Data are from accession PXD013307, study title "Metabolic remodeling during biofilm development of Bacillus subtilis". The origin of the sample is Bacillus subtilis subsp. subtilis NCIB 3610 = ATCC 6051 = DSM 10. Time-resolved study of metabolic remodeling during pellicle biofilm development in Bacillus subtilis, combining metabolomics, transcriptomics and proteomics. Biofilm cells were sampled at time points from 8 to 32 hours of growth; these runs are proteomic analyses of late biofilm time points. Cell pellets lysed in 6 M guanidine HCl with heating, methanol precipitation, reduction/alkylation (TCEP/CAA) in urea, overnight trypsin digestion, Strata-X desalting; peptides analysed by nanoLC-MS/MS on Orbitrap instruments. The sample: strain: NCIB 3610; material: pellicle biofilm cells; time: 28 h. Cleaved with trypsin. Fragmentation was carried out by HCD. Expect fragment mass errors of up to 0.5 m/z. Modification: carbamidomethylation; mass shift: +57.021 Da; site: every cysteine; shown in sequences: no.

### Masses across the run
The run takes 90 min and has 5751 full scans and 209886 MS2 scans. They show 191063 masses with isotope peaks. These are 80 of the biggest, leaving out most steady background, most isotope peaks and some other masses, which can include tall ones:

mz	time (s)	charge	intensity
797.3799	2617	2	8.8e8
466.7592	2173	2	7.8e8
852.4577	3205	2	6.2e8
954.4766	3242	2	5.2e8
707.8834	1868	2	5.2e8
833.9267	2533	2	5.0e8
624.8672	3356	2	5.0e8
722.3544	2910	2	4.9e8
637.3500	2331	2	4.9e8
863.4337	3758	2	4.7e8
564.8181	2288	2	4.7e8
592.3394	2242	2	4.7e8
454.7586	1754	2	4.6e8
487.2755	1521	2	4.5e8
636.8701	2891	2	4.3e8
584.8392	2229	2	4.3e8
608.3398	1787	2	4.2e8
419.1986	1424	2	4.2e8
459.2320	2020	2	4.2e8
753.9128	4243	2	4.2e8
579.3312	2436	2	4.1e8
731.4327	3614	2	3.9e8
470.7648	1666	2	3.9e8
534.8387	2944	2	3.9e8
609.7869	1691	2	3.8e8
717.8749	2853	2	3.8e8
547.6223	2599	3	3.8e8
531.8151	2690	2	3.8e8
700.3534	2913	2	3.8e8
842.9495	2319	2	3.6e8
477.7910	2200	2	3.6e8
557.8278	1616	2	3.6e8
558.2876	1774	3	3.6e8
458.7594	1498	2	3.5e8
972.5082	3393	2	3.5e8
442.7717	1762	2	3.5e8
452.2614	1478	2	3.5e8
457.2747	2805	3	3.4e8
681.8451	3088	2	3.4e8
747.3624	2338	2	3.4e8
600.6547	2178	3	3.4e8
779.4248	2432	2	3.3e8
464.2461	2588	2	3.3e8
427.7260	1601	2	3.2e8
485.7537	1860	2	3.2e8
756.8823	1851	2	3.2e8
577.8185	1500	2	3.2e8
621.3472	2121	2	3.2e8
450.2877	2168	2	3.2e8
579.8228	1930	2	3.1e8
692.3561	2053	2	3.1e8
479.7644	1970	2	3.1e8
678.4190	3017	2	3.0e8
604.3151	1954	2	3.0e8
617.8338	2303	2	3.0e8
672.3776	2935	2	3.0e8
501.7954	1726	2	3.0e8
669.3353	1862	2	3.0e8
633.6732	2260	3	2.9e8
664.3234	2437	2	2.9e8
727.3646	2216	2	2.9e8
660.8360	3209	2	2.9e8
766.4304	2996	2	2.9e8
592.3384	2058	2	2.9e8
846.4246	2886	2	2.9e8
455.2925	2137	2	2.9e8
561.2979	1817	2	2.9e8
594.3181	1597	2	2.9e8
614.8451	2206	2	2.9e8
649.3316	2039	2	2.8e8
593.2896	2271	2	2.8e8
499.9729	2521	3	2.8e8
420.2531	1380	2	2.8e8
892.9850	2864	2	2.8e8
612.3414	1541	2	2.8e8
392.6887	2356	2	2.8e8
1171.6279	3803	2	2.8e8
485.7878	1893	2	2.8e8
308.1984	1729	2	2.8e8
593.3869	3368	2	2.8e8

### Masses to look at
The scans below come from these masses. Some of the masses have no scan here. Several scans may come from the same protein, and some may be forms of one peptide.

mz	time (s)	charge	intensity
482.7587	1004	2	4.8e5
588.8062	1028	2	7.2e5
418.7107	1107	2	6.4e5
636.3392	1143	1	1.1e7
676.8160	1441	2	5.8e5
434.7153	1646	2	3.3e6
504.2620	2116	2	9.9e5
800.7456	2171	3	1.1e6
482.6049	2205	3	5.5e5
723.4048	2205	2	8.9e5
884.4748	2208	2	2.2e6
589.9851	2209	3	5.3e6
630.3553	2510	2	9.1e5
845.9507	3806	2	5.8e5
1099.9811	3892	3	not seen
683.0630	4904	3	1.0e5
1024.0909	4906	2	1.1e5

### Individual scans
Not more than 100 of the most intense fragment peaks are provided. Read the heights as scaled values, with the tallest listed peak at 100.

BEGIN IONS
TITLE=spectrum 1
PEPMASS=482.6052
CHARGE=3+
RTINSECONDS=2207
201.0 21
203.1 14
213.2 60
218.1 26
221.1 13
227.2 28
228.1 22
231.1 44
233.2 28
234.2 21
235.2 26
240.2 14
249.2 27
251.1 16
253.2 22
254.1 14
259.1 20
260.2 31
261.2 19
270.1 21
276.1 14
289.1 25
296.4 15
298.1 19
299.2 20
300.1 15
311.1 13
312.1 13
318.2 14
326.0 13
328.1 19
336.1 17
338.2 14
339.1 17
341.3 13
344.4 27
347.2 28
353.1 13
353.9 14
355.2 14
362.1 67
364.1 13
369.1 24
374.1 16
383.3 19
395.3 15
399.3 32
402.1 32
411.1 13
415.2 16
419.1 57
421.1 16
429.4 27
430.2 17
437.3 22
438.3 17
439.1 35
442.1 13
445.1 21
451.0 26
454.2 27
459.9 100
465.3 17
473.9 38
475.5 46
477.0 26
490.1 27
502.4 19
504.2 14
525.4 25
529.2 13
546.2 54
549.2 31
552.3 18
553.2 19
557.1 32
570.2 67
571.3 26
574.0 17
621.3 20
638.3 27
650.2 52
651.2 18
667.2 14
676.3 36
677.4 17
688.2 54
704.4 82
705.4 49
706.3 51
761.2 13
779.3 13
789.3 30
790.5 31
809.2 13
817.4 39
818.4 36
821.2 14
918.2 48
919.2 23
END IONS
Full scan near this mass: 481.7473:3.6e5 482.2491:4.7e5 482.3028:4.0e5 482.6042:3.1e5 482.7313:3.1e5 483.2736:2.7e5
Best match: KVLNDPETFLAAK 0.99
Protein: Uncharacterized HTH-type transcriptional regulator YqaE (yqaE, P45902)
Identified fragments:
| m/z | ion |
|---|---|
| 218.1 | y2 |
| 289.1 | y3 |
| 341.3 | b3 |
| 402.1 | y4 |
| 439.1 | y8++ |
| 549.2 | y5 |
| 553.2 | y10++ or b5-NH3 |
| 570.2 | b5 |
| 571.3 | b5 13C |
| 650.2 | y6 or b12++ |
| 667.2 | b6 |
| 779.3 | y7 |

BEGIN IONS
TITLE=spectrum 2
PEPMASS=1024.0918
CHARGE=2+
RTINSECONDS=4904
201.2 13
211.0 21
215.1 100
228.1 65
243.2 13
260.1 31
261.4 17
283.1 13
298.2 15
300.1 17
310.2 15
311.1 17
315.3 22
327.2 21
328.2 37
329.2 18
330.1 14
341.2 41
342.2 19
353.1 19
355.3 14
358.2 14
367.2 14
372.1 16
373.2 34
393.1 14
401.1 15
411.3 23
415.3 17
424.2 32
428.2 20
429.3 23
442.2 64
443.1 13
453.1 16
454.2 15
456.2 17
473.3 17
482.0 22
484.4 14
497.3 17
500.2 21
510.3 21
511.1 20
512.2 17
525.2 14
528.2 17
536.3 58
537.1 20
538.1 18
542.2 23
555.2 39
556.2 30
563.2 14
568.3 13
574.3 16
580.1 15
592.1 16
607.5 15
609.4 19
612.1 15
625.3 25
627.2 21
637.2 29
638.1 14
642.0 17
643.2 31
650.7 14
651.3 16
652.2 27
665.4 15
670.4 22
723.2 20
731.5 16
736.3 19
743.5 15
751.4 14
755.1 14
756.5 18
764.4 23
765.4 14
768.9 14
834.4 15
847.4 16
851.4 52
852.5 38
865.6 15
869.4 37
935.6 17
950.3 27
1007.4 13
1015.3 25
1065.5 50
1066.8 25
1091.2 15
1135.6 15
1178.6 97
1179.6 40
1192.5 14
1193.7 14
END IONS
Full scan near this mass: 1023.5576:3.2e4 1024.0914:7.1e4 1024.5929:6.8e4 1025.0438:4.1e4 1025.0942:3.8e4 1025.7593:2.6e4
Best match: TLINISNILDVSLDYLLK 0.99
Protein: Uncharacterized HTH-type transcriptional regulator YqaE (yqaE, P45902)
Identified fragments:
| m/z | ion |
|---|---|
| 215.1 | b2 |
| 260.1 | y2 |
| 300.1 | a3 |
| 310.2 | b3-H2O |
| 328.2 | b3 |
| 373.2 | y3 |
| 424.2 | b4-H2O |
| 442.2 | b4 |
| 443.1 | b4 13C |
| 536.3 | y4 |
| 537.1 | y4 13C |
| 555.2 | b5 |
| 625.3 | b6-NH3 |
| 651.3 | y5 |
| 756.5 | b7 |
| 764.4 | y6 |
| 765.4 | y6 13C |
| 834.4 | y7-NH3 |
| 851.4 | y7 |
| 869.4 | b8 |
| 1015.3 | prec-H2O++ |
| 1065.5 | y9 |
| 1178.6 | y10 |
| 1179.6 | y10 13C |

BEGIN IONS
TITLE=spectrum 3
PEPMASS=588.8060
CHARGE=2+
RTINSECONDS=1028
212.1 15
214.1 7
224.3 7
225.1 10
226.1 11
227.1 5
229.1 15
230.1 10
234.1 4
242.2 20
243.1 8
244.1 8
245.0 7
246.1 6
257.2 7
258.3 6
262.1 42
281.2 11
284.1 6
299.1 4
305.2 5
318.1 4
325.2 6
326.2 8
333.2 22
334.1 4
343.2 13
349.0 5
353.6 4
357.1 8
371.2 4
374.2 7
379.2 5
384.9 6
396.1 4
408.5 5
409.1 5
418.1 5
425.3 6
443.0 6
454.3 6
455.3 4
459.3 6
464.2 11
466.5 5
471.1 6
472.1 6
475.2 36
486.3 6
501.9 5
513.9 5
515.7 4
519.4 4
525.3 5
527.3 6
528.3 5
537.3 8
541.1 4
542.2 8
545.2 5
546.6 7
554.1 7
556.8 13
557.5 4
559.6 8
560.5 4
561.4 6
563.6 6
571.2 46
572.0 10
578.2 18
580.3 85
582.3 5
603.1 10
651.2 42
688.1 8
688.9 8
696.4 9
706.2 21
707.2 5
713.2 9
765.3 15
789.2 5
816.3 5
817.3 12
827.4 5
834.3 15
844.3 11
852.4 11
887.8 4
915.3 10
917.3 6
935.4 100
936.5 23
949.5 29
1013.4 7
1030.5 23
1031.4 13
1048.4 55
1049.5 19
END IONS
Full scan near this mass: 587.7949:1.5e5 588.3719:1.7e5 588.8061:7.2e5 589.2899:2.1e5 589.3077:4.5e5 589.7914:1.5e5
Best match: KLTQQNMADK 0.99
Protein: Uncharacterized HTH-type transcriptional regulator YqaE (yqaE, P45902)
Identified fragments:
| m/z | ion |
|---|---|
| 214.1 | a2 |
| 225.1 | b2-NH3 |
| 242.2 | b2 |
| 262.1 | y2 |
| 325.2 | b3-H2O |
| 326.2 | b3-NH3 |
| 333.2 | y3 |
| 343.2 | b3 |
| 357.1 | b6++ |
| 454.3 | b4-NH3 |
| 464.2 | y4 |
| 578.2 | y5 |
| 582.3 | b5-NH3 |
| 696.4 | b6-NH3 |
| 706.2 | y6 |
| 707.2 | y6 13C |
| 713.2 | b6 |
| 817.3 | y7-NH3 |
| 827.4 | b7-NH3 |
| 834.3 | y7 |
| 844.3 | b7 |
| 915.3 | b8 |
| 935.4 | y8 |
| 936.5 | y8 13C |
| 1013.4 | b9-NH3 |
| 1030.5 | b9 |
| 1048.4 | y9 |
| 1049.5 | y9 13C |

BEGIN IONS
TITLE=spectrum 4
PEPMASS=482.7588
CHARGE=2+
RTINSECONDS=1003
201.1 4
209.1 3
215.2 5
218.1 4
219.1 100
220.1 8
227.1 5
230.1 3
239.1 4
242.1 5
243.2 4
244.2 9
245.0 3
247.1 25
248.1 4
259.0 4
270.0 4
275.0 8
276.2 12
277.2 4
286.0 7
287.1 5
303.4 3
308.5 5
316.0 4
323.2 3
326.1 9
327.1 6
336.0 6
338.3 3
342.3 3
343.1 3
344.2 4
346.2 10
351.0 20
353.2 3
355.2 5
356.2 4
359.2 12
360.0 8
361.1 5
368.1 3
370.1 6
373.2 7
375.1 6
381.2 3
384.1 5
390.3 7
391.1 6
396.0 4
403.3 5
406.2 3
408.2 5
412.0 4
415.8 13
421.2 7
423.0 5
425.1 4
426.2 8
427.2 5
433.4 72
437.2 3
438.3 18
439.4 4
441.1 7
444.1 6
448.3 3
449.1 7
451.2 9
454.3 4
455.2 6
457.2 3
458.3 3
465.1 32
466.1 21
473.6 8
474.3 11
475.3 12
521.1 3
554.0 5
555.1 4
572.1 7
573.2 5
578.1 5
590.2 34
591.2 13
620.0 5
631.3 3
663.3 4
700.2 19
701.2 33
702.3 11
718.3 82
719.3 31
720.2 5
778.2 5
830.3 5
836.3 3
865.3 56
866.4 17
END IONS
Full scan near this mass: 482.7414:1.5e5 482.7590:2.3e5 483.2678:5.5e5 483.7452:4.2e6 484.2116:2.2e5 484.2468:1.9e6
Best match: VFQDEAKK 0.99
Protein: Uncharacterized HTH-type transcriptional regulator YqaE (yqaE, P45902)
Identified fragments:
| m/z | ion |
|---|---|
| 219.1 | a2 |
| 247.1 | b2 |
| 275.0 | y2 |
| 346.2 | y3 |
| 375.1 | b3 |
| 433.4 | y7++ |
| 457.2 | y4-H2O |
| 473.6 | prec-H2O++ |
| 475.3 | y4 |
| 590.2 | y5 |
| 591.2 | y5 13C |
| 700.2 | y6-H2O |
| 701.2 | y6-NH3 |
| 702.3 | y6-NH3 13C |
| 718.3 | y6 |
| 719.3 | y6 13C |
| 865.3 | y7 |
| 866.4 | y7 13C |

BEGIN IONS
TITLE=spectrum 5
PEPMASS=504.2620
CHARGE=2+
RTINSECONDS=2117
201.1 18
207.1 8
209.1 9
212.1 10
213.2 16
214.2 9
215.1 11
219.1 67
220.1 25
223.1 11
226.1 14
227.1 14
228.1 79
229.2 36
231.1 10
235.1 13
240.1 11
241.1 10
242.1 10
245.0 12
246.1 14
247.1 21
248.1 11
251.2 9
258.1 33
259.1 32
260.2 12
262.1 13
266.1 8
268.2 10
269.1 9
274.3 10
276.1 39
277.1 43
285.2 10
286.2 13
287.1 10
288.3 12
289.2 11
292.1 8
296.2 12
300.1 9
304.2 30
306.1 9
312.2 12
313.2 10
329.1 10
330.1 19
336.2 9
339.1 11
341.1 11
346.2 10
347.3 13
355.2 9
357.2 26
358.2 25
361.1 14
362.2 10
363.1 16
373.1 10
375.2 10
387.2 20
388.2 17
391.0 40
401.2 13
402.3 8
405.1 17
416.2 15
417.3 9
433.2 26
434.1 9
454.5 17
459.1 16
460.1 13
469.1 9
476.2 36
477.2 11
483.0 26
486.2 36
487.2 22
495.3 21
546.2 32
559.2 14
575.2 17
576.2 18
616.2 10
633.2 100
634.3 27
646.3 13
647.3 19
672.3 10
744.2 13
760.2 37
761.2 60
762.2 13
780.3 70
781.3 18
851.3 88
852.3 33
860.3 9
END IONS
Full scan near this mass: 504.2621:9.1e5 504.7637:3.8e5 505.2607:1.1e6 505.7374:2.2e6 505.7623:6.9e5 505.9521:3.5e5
Best match: GVAFSLEER 0.50; or GVAFSIEER 0.50
Mass alone cannot separate the I and L versions.
Protein: NAD-dependent malic enzyme 2 (maeA, P45868)
Identified fragments (first sequence):
| m/z | ion |
|---|---|
| 228.1 | b3 |
| 304.2 | y2 |
| 357.2 | b4-H2O |
| 375.2 | b4 |
| 391.0 | y6++ |
| 433.2 | y3 |
| 434.1 | y3 13C |
| 495.3 | prec-H2O++ |
| 546.2 | y4 |
| 575.2 | b6 |
| 633.2 | y5 |
| 634.3 | y5 13C |
| 780.3 | y6 |
| 781.3 | y6 13C |
| 851.3 | y7 |
| 852.3 | y7 13C |

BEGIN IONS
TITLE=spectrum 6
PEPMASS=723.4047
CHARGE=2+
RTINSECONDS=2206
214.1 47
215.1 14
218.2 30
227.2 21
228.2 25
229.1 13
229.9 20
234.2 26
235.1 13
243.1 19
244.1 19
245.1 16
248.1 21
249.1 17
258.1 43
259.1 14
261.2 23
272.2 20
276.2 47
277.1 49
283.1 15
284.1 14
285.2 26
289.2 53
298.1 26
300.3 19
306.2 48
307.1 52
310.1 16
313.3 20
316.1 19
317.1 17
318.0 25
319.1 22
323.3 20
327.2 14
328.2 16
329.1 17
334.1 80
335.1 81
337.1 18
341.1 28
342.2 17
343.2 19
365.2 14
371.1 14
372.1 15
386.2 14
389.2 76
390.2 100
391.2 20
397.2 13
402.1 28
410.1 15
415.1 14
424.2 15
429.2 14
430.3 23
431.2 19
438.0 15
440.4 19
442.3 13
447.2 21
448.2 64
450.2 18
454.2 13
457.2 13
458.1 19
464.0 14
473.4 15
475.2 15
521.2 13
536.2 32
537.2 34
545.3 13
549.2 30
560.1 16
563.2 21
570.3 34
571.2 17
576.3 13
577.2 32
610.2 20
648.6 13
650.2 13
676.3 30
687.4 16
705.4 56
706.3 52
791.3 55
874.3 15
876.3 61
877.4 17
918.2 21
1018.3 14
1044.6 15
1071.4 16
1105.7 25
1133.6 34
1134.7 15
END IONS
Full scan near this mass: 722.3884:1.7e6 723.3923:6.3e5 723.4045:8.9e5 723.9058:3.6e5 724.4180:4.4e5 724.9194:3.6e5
The same neutral mass as scan 1, in a different charge state and at about the same time. Shared peaks include that scan's b3, b5, y2, y3, y4 and y5.
Best match: KVLNDPETFLAAK 0.99
Protein: Uncharacterized HTH-type transcriptional regulator YqaE (yqaE, P45902)
Identified fragments:
| m/z | ion |
|---|---|
| 218.2 | y2 |
| 228.2 | b2 |
| 289.2 | y3 |
| 313.3 | a3 |
| 323.3 | b3-H2O |
| 334.1 | b6++ |
| 341.1 | b3 |
| 390.2 | y7++ |
| 402.1 | y4 |
| 549.2 | y5 |
| 570.3 | b5 |
| 571.2 | b5 13C |
| 650.2 | y6 or b6-NH3 |
| 876.3 | y8 |
| 877.4 | y8 13C |
| 1044.6 | b9 |

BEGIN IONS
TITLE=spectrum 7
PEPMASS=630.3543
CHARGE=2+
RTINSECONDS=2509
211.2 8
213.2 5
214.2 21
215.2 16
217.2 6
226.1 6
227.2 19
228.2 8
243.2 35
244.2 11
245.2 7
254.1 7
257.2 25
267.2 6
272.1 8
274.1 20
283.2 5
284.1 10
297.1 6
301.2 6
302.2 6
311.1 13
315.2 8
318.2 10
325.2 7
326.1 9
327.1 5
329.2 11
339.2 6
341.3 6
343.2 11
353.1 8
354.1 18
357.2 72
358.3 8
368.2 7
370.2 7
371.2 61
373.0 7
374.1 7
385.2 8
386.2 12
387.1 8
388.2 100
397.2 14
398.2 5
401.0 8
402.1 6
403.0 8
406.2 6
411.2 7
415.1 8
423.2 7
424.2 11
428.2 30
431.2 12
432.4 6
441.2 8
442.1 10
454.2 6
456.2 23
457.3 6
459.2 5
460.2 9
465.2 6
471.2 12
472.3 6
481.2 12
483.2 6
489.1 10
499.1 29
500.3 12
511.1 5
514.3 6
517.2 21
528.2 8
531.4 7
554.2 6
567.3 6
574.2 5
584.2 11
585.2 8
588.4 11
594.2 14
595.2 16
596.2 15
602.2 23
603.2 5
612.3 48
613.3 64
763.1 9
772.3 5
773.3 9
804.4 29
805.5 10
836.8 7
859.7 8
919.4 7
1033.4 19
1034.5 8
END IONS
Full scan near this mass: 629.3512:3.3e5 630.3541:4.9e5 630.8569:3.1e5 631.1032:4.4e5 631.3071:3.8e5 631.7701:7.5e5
Best match: LLNDPLYIGNK 0.90
Protein: NAD-dependent malic enzyme 2 (maeA, P45868)
Identified fragments:
| m/z | ion |
|---|---|
| 227.2 | b2 |
| 243.2 | y2-H2O |
| 301.2 | y3-NH3 |
| 318.2 | y3 |
| 341.3 | b3 |
| 354.1 | y6++ |
| 428.2 | a4 |
| 431.2 | y4 |
| 456.2 | b4 |
| 457.3 | b4 13C |
| 460.2 | y8++ |
| 517.2 | y9++ |
| 594.2 | y5 |
| 804.4 | y7 |
| 805.5 | y7 13C |
| 919.4 | y8 |
| 1033.4 | y9 |
| 1034.5 | y9 13C |

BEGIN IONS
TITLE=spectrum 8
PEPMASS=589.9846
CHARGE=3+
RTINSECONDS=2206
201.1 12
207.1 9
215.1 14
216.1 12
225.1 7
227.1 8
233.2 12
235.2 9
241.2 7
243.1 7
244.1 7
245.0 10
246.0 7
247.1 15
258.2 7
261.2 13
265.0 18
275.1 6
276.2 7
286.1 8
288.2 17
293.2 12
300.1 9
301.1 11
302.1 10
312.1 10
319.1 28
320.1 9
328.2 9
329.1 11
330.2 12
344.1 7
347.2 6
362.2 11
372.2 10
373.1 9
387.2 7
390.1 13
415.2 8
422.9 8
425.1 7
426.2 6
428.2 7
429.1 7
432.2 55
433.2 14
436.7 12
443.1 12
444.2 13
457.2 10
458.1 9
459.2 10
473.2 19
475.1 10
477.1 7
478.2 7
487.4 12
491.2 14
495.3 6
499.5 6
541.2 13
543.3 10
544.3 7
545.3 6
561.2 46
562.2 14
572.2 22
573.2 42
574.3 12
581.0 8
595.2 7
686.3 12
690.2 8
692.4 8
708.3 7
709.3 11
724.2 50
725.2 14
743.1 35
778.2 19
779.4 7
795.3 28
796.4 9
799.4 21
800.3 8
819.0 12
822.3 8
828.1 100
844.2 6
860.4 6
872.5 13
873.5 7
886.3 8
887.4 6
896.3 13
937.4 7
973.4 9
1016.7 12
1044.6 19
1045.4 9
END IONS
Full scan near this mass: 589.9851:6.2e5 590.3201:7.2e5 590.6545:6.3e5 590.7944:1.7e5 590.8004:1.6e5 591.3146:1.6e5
Best match: LGITRPAYTAYELGSR 0.99
Protein: Uncharacterized HTH-type transcriptional regulator YqaE (yqaE, P45902)
Identified fragments:
| m/z | ion |
|---|---|
| 244.1 | y2-H2O |
| 301.1 | y3-H2O |
| 319.1 | y3 |
| 415.2 | y4-NH3 |
| 432.2 | y4 |
| 433.2 | y4 13C |
| 436.7 | b8++ |
| 487.4 | b9++ |
| 541.2 | b5 |
| 561.2 | y5 |
| 562.2 | y5 13C |
| 595.2 | b11-H2O++ |
| 692.4 | y12++ or b7-NH3 |
| 709.3 | b7 |
| 724.2 | y6 |
| 725.2 | y6 13C |
| 743.1 | y13++ |
| 795.3 | y7 |
| 796.4 | y7 13C |
| 799.4 | y14++ |
| 828.1 | y15++ |
| 872.5 | b8 |
| 873.5 | b8 13C |
| 896.3 | y8 |
| 973.4 | b9 |
| 1044.6 | b10 |
| 1045.4 | b10 13C |

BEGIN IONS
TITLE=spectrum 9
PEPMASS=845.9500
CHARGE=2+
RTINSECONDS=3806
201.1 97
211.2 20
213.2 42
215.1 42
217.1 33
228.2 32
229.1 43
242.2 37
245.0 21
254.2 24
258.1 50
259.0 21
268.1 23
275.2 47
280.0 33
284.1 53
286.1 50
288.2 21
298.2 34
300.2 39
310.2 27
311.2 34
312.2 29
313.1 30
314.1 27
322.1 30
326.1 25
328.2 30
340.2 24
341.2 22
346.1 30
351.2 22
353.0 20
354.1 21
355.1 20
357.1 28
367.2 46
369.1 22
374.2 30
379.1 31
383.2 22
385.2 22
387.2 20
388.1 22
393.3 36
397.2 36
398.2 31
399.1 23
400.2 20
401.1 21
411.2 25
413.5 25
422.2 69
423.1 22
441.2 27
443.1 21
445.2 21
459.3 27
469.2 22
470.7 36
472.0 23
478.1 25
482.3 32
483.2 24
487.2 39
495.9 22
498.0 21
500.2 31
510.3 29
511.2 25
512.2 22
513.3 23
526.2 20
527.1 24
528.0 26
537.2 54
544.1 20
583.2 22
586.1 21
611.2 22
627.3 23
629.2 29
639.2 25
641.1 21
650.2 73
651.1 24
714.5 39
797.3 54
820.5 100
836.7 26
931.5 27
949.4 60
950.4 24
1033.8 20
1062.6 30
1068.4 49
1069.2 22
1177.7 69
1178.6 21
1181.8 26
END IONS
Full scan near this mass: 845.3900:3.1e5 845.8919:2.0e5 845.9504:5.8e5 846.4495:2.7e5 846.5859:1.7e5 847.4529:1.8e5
Best match: GLLTEDIEGILDFQK 0.99
Protein: NAD-dependent malic enzyme 2 (maeA, P45868)
Identified fragments:
| m/z | ion |
|---|---|
| 275.2 | y2 |
| 284.1 | b3 |
| 367.2 | b4-H2O |
| 385.2 | b4 |
| 422.2 | y3 |
| 423.1 | y3 13C |
| 537.2 | y4 |
| 611.2 | b6-H2O |
| 629.2 | b6 |
| 650.2 | y5 |
| 651.1 | y5 13C |
| 820.5 | y7 |
| 949.4 | y8 |
| 950.4 | y8 13C |
| 1062.6 | y9 |
| 1177.7 | y10 |
| 1178.6 | y10 13C |

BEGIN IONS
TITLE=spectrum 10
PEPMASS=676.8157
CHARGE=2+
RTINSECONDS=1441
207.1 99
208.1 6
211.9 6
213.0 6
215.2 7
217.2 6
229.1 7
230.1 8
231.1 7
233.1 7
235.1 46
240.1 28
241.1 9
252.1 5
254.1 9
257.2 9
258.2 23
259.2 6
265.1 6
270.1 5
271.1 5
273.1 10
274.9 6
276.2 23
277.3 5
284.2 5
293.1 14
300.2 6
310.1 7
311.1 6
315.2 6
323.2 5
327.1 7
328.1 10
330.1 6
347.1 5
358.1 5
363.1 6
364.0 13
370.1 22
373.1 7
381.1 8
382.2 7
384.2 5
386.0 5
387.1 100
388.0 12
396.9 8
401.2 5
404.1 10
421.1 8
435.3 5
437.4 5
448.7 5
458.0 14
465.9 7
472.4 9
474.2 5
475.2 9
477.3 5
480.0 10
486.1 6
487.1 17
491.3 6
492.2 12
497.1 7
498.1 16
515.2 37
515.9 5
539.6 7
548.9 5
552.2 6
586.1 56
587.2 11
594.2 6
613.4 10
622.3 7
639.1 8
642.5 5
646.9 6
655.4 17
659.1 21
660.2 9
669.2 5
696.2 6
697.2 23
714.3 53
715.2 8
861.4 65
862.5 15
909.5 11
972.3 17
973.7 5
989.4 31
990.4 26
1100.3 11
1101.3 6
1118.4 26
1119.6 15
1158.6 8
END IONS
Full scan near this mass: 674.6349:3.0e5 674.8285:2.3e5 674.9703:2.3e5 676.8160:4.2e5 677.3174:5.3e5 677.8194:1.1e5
Best match: AYEQFQAQPDR 0.99
Protein: NAD-dependent malic enzyme 2 (maeA, P45868)
Identified fragments:
| m/z | ion |
|---|---|
| 207.1 | a2 |
| 235.1 | b2 |
| 273.1 | y2-NH3 |
| 364.0 | b3 |
| 370.1 | y3-NH3 |
| 387.1 | y3 |
| 388.0 | y3 13C |
| 475.2 | b4-NH3 |
| 492.2 | b4 |
| 497.1 | y4-H2O |
| 498.1 | y4-NH3 |
| 515.2 | y4 |
| 586.1 | y5 |
| 587.2 | y5 13C |
| 639.1 | b5 |
| 696.2 | y6-H2O |
| 697.2 | y6-NH3 |
| 714.3 | y6 |
| 715.2 | y6 13C |
| 861.4 | y7 |
| 862.5 | y7 13C |
| 972.3 | y8-NH3 |
| 989.4 | y8 |
| 1118.4 | y9 |
| 1119.6 | y9 13C |

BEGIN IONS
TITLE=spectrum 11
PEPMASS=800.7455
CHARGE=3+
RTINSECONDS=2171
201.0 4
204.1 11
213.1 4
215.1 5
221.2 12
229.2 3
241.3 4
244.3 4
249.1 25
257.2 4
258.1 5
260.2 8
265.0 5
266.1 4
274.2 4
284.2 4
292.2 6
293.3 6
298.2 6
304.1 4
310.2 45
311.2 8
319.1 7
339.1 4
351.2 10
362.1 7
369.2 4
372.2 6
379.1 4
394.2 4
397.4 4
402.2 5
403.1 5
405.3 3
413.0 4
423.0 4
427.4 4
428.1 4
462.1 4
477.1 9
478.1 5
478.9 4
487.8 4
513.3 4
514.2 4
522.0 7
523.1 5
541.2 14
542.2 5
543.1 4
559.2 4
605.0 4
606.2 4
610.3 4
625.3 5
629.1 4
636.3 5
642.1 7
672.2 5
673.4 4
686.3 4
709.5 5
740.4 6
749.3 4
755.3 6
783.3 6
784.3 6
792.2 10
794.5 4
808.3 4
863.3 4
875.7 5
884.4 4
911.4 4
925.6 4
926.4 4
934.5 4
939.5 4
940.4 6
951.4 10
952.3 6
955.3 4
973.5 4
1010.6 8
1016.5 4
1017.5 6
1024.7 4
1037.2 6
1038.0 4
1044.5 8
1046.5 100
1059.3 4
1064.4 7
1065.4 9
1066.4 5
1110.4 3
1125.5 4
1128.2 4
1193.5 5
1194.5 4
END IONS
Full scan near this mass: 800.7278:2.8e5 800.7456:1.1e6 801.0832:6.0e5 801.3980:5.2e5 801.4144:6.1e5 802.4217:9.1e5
Against scan 8, this peptide measures about 632.28 Da heavier. The peaks in common include scan 8's b5, b9 and b10. Shifted by that mass: that scan's y3 to 951.4 (y8 here), y4 to 1064.4 (y9 here), y5 to 1193.5 (y10 here).
Best match: LGITRPAYTAYELGSREPDYK 0.99
Protein: Uncharacterized HTH-type transcriptional regulator YqaE (yqaE, P45902)
Identified fragments:
| m/z | ion |
|---|---|
| 204.1 | y3-H2O++ |
| 284.2 | b3 |
| 310.2 | y2 |
| 541.2 | b5 |
| 542.2 | b5 13C |
| 951.4 | y8 |
| 952.3 | y8 13C |
| 973.5 | b9 |
| 1044.5 | b10 |
| 1046.5 | b19++ |
| 1064.4 | y9 |
| 1193.5 | y10 |
| 1194.5 | y10 13C |

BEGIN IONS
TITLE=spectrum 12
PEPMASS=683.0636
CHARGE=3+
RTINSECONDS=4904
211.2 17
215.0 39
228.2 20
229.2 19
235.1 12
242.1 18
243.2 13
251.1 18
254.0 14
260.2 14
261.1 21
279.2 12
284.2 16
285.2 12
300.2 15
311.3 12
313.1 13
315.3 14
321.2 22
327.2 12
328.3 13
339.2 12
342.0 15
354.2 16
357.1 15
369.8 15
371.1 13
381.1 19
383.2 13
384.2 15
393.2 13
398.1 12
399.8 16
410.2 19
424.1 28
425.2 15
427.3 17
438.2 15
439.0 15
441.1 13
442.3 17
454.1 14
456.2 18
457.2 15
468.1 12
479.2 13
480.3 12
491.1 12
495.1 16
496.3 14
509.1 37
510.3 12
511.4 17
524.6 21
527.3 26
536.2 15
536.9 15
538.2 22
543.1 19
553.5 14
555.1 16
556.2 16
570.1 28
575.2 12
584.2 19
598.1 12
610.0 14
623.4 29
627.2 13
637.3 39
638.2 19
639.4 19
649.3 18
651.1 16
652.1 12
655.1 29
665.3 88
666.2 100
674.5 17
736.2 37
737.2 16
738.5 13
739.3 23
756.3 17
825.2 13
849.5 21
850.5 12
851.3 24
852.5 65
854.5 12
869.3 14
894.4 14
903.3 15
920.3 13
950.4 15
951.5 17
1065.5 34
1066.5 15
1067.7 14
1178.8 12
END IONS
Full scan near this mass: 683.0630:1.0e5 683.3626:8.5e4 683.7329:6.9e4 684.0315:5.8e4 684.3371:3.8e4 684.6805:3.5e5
The same neutral mass as scan 2, in a different charge state and at about the same time. Recurring here: scan 2's b2, b4, b5, b8, y2, y4, y5 and y9.
Best match: TLINISNILDVSLDYLLK 0.99
Protein: Uncharacterized HTH-type transcriptional regulator YqaE (yqaE, P45902)
Identified fragments:
| m/z | ion |
|---|---|
| 215.0 | b2 |
| 260.2 | y2 |
| 300.2 | a3 |
| 424.1 | b4-H2O |
| 442.3 | b4 |
| 536.2 | y4 |
| 555.1 | b5 |
| 637.3 | y11-H2O++ |
| 651.1 | y5 |
| 756.3 | b7 or b14++ |
| 869.3 | b8 |
| 894.4 | b16++ |
| 950.4 | y8 |
| 1065.5 | y9 |
| 1066.5 | y9 13C |

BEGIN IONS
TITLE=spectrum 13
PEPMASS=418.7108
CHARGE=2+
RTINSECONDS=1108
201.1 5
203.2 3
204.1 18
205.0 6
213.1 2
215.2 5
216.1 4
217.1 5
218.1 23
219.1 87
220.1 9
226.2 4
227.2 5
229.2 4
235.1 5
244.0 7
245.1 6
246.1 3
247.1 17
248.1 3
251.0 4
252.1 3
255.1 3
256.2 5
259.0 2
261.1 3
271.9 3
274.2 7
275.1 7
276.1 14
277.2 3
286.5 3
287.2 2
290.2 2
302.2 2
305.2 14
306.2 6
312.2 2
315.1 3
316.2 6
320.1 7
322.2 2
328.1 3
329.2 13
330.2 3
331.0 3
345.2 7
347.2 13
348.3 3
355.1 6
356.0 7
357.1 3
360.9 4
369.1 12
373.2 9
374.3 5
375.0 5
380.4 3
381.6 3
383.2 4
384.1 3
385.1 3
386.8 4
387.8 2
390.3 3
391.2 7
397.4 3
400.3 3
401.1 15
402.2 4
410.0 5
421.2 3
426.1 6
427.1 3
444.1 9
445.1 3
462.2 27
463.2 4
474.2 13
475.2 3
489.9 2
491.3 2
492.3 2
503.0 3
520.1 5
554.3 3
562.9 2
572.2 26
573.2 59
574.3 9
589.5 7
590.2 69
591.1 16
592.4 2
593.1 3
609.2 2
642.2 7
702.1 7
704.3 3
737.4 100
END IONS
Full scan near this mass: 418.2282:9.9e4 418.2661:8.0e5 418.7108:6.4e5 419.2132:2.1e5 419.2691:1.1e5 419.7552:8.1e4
Compared with scan 4, this peptide measures about 128.10 Da lighter. Shared peaks include that scan's b2. Shifted by that mass, divided by the ion's charge: scan 4's y3 to 218.1 (y2 here), y5 to 462.2 (y4 here), y6 to 590.2 (y5 here), y7 to 737.4 (y6 here), y7++ to 369.1 (y6++ here).
Best match: VFQDEAK 0.98
Protein: Uncharacterized HTH-type transcriptional regulator YqaE (yqaE, P45902)
Identified fragments:
| m/z | ion |
|---|---|
| 218.1 | y2 |
| 219.1 | a2 |
| 247.1 | b2 |
| 329.2 | y3-H2O |
| 347.2 | y3 or a3 |
| 369.1 | y6++ |
| 462.2 | y4 |
| 463.2 | y4 13C |
| 572.2 | y5-H2O |
| 573.2 | y5-NH3 |
| 574.3 | y5-NH3 13C |
| 590.2 | y5 |
| 591.1 | y5 13C |
| 737.4 | y6 |

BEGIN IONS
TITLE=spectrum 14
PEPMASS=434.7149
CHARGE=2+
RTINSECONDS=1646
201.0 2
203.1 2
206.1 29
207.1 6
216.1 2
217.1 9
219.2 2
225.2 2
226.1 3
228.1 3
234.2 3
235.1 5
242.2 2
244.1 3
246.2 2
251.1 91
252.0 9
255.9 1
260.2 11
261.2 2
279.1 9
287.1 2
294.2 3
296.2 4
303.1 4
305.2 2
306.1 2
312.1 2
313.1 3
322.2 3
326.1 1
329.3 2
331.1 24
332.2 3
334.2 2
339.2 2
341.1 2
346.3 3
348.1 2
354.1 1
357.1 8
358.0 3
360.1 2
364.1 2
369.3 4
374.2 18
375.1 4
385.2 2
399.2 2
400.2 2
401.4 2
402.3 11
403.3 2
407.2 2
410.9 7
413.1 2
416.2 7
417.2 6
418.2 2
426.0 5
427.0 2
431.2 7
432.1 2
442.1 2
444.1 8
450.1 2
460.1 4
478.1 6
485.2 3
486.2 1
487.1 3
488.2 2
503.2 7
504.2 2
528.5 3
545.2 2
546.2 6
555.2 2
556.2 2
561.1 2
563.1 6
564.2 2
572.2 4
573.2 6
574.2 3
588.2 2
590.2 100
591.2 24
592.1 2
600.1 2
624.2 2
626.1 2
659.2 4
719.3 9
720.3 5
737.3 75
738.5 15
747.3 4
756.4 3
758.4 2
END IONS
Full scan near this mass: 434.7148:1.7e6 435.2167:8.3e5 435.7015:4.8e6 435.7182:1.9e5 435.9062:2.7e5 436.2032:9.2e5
Best match: MFSENLK 0.90
Protein: Uncharacterized HTH-type transcriptional regulator YqaE (yqaE, P45902)
Identified fragments:
| m/z | ion |
|---|---|
| 242.2 | y2-H2O |
| 251.1 | a2 |
| 260.2 | y2 |
| 279.1 | b2 |
| 357.1 | y3-NH3 |
| 358.0 | y3-NH3 13C |
| 374.2 | y3 |
| 375.1 | y3 13C |
| 485.2 | y4-H2O |
| 503.2 | y4 |
| 504.2 | y4 13C |
| 573.2 | y5-NH3 |
| 574.2 | y5-NH3 13C |
| 590.2 | y5 |
| 719.3 | y6-H2O |
| 737.3 | y6 |
| 738.5 | y6 13C |

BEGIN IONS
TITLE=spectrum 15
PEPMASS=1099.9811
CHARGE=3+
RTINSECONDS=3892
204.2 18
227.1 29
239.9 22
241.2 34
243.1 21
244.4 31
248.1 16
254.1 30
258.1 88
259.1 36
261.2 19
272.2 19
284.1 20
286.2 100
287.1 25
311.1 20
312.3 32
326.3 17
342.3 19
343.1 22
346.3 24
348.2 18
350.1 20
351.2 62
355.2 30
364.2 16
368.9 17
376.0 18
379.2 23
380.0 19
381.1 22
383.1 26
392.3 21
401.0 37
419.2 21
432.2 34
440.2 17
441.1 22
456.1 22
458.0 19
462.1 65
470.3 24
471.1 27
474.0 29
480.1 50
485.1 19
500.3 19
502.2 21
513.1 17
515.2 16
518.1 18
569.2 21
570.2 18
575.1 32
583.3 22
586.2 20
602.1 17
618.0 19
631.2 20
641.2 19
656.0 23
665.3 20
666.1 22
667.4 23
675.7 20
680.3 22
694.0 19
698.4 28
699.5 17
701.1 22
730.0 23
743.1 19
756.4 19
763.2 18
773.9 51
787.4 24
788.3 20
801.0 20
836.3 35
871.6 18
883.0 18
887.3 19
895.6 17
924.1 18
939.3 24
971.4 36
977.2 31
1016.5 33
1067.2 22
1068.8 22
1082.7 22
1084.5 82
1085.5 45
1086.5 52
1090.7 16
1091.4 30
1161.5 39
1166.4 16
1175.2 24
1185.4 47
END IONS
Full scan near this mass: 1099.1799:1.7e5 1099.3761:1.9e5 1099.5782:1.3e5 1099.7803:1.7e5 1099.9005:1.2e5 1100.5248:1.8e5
Best match: none found

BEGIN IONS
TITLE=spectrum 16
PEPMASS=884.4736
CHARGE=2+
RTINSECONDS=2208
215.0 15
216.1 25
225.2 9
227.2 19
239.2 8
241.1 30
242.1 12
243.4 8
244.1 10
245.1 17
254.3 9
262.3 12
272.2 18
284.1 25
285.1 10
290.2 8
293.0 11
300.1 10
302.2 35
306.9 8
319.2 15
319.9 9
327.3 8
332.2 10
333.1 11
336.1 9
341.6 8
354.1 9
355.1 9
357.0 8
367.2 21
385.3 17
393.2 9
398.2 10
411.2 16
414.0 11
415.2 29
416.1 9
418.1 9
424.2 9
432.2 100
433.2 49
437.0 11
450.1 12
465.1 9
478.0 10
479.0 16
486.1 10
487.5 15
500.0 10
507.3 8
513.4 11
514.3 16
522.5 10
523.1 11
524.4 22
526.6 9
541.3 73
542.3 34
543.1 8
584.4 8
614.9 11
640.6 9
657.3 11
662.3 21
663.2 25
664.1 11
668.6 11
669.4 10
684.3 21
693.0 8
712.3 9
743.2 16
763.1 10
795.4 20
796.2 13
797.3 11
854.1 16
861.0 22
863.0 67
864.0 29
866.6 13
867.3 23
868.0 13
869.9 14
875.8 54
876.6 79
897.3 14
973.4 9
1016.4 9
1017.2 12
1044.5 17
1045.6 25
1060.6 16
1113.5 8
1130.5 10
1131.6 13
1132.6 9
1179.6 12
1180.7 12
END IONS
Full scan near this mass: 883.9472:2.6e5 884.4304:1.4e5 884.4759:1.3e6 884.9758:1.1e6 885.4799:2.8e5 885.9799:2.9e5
Same neutral mass as scan 8, at another charge and at about the same time. Recurring here: scan 8's b5, b9, b10, y3, y4 and y7.
Best match: LGITRPAYTAYELGSR 0.99
Protein: Uncharacterized HTH-type transcriptional regulator YqaE (yqaE, P45902)
Identified fragments:
| m/z | ion |
|---|---|
| 245.1 | y2-NH3 |
| 284.1 | b3 |
| 319.2 | y3 |
| 367.2 | b4-H2O |
| 385.3 | b4 |
| 432.2 | y4 |
| 541.3 | b5 |
| 542.3 | b5 13C |
| 795.4 | y7 |
| 796.2 | y7 13C |
| 875.8 | prec-H2O++ |
| 973.4 | b9 |
| 1044.5 | b10 |
| 1113.5 | y10-NH3 |
| 1130.5 | y10 |

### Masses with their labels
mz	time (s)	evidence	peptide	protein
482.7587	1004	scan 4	VFQDEAKK	yqaE
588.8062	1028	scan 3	KLTQQNMADK	yqaE
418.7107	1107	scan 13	VFQDEAK	yqaE
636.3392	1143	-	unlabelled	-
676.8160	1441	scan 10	AYEQFQAQPDR	maeA
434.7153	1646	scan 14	MFSENLK	yqaE
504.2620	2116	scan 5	GVAFSLEER (I or L uncertain)	maeA
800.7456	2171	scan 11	LGITRPAYTAYELGSREPDYK	yqaE
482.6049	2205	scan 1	KVLNDPETFLAAK	yqaE
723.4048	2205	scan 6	KVLNDPETFLAAK	yqaE
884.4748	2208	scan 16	LGITRPAYTAYELGSR	yqaE
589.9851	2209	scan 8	LGITRPAYTAYELGSR	yqaE
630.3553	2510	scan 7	LLNDPLYIGNK	maeA
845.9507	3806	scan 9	GLLTEDIEGILDFQK	maeA
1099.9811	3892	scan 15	unlabelled	-
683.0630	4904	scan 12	TLINISNILDVSLDYLLK	yqaE
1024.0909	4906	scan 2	TLINISNILDVSLDYLLK	yqaE

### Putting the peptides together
- Scans 1, 2, 3, 4, 6, 8, 11, 12, 13, 14 and 16: 8 peptides of Uncharacterized HTH-type transcriptional regulator YqaE (yqaE, P45902). These scans cover residues 1-7, 14-62 and 69-88 of its 116 residues.
- Scans 5, 7, 9 and 10: 4 peptides of NAD-dependent malic enzyme 2 (maeA, P45868). These scans cover residues 47-55, 78-88, 224-234 and 359-373 of its 582 residues.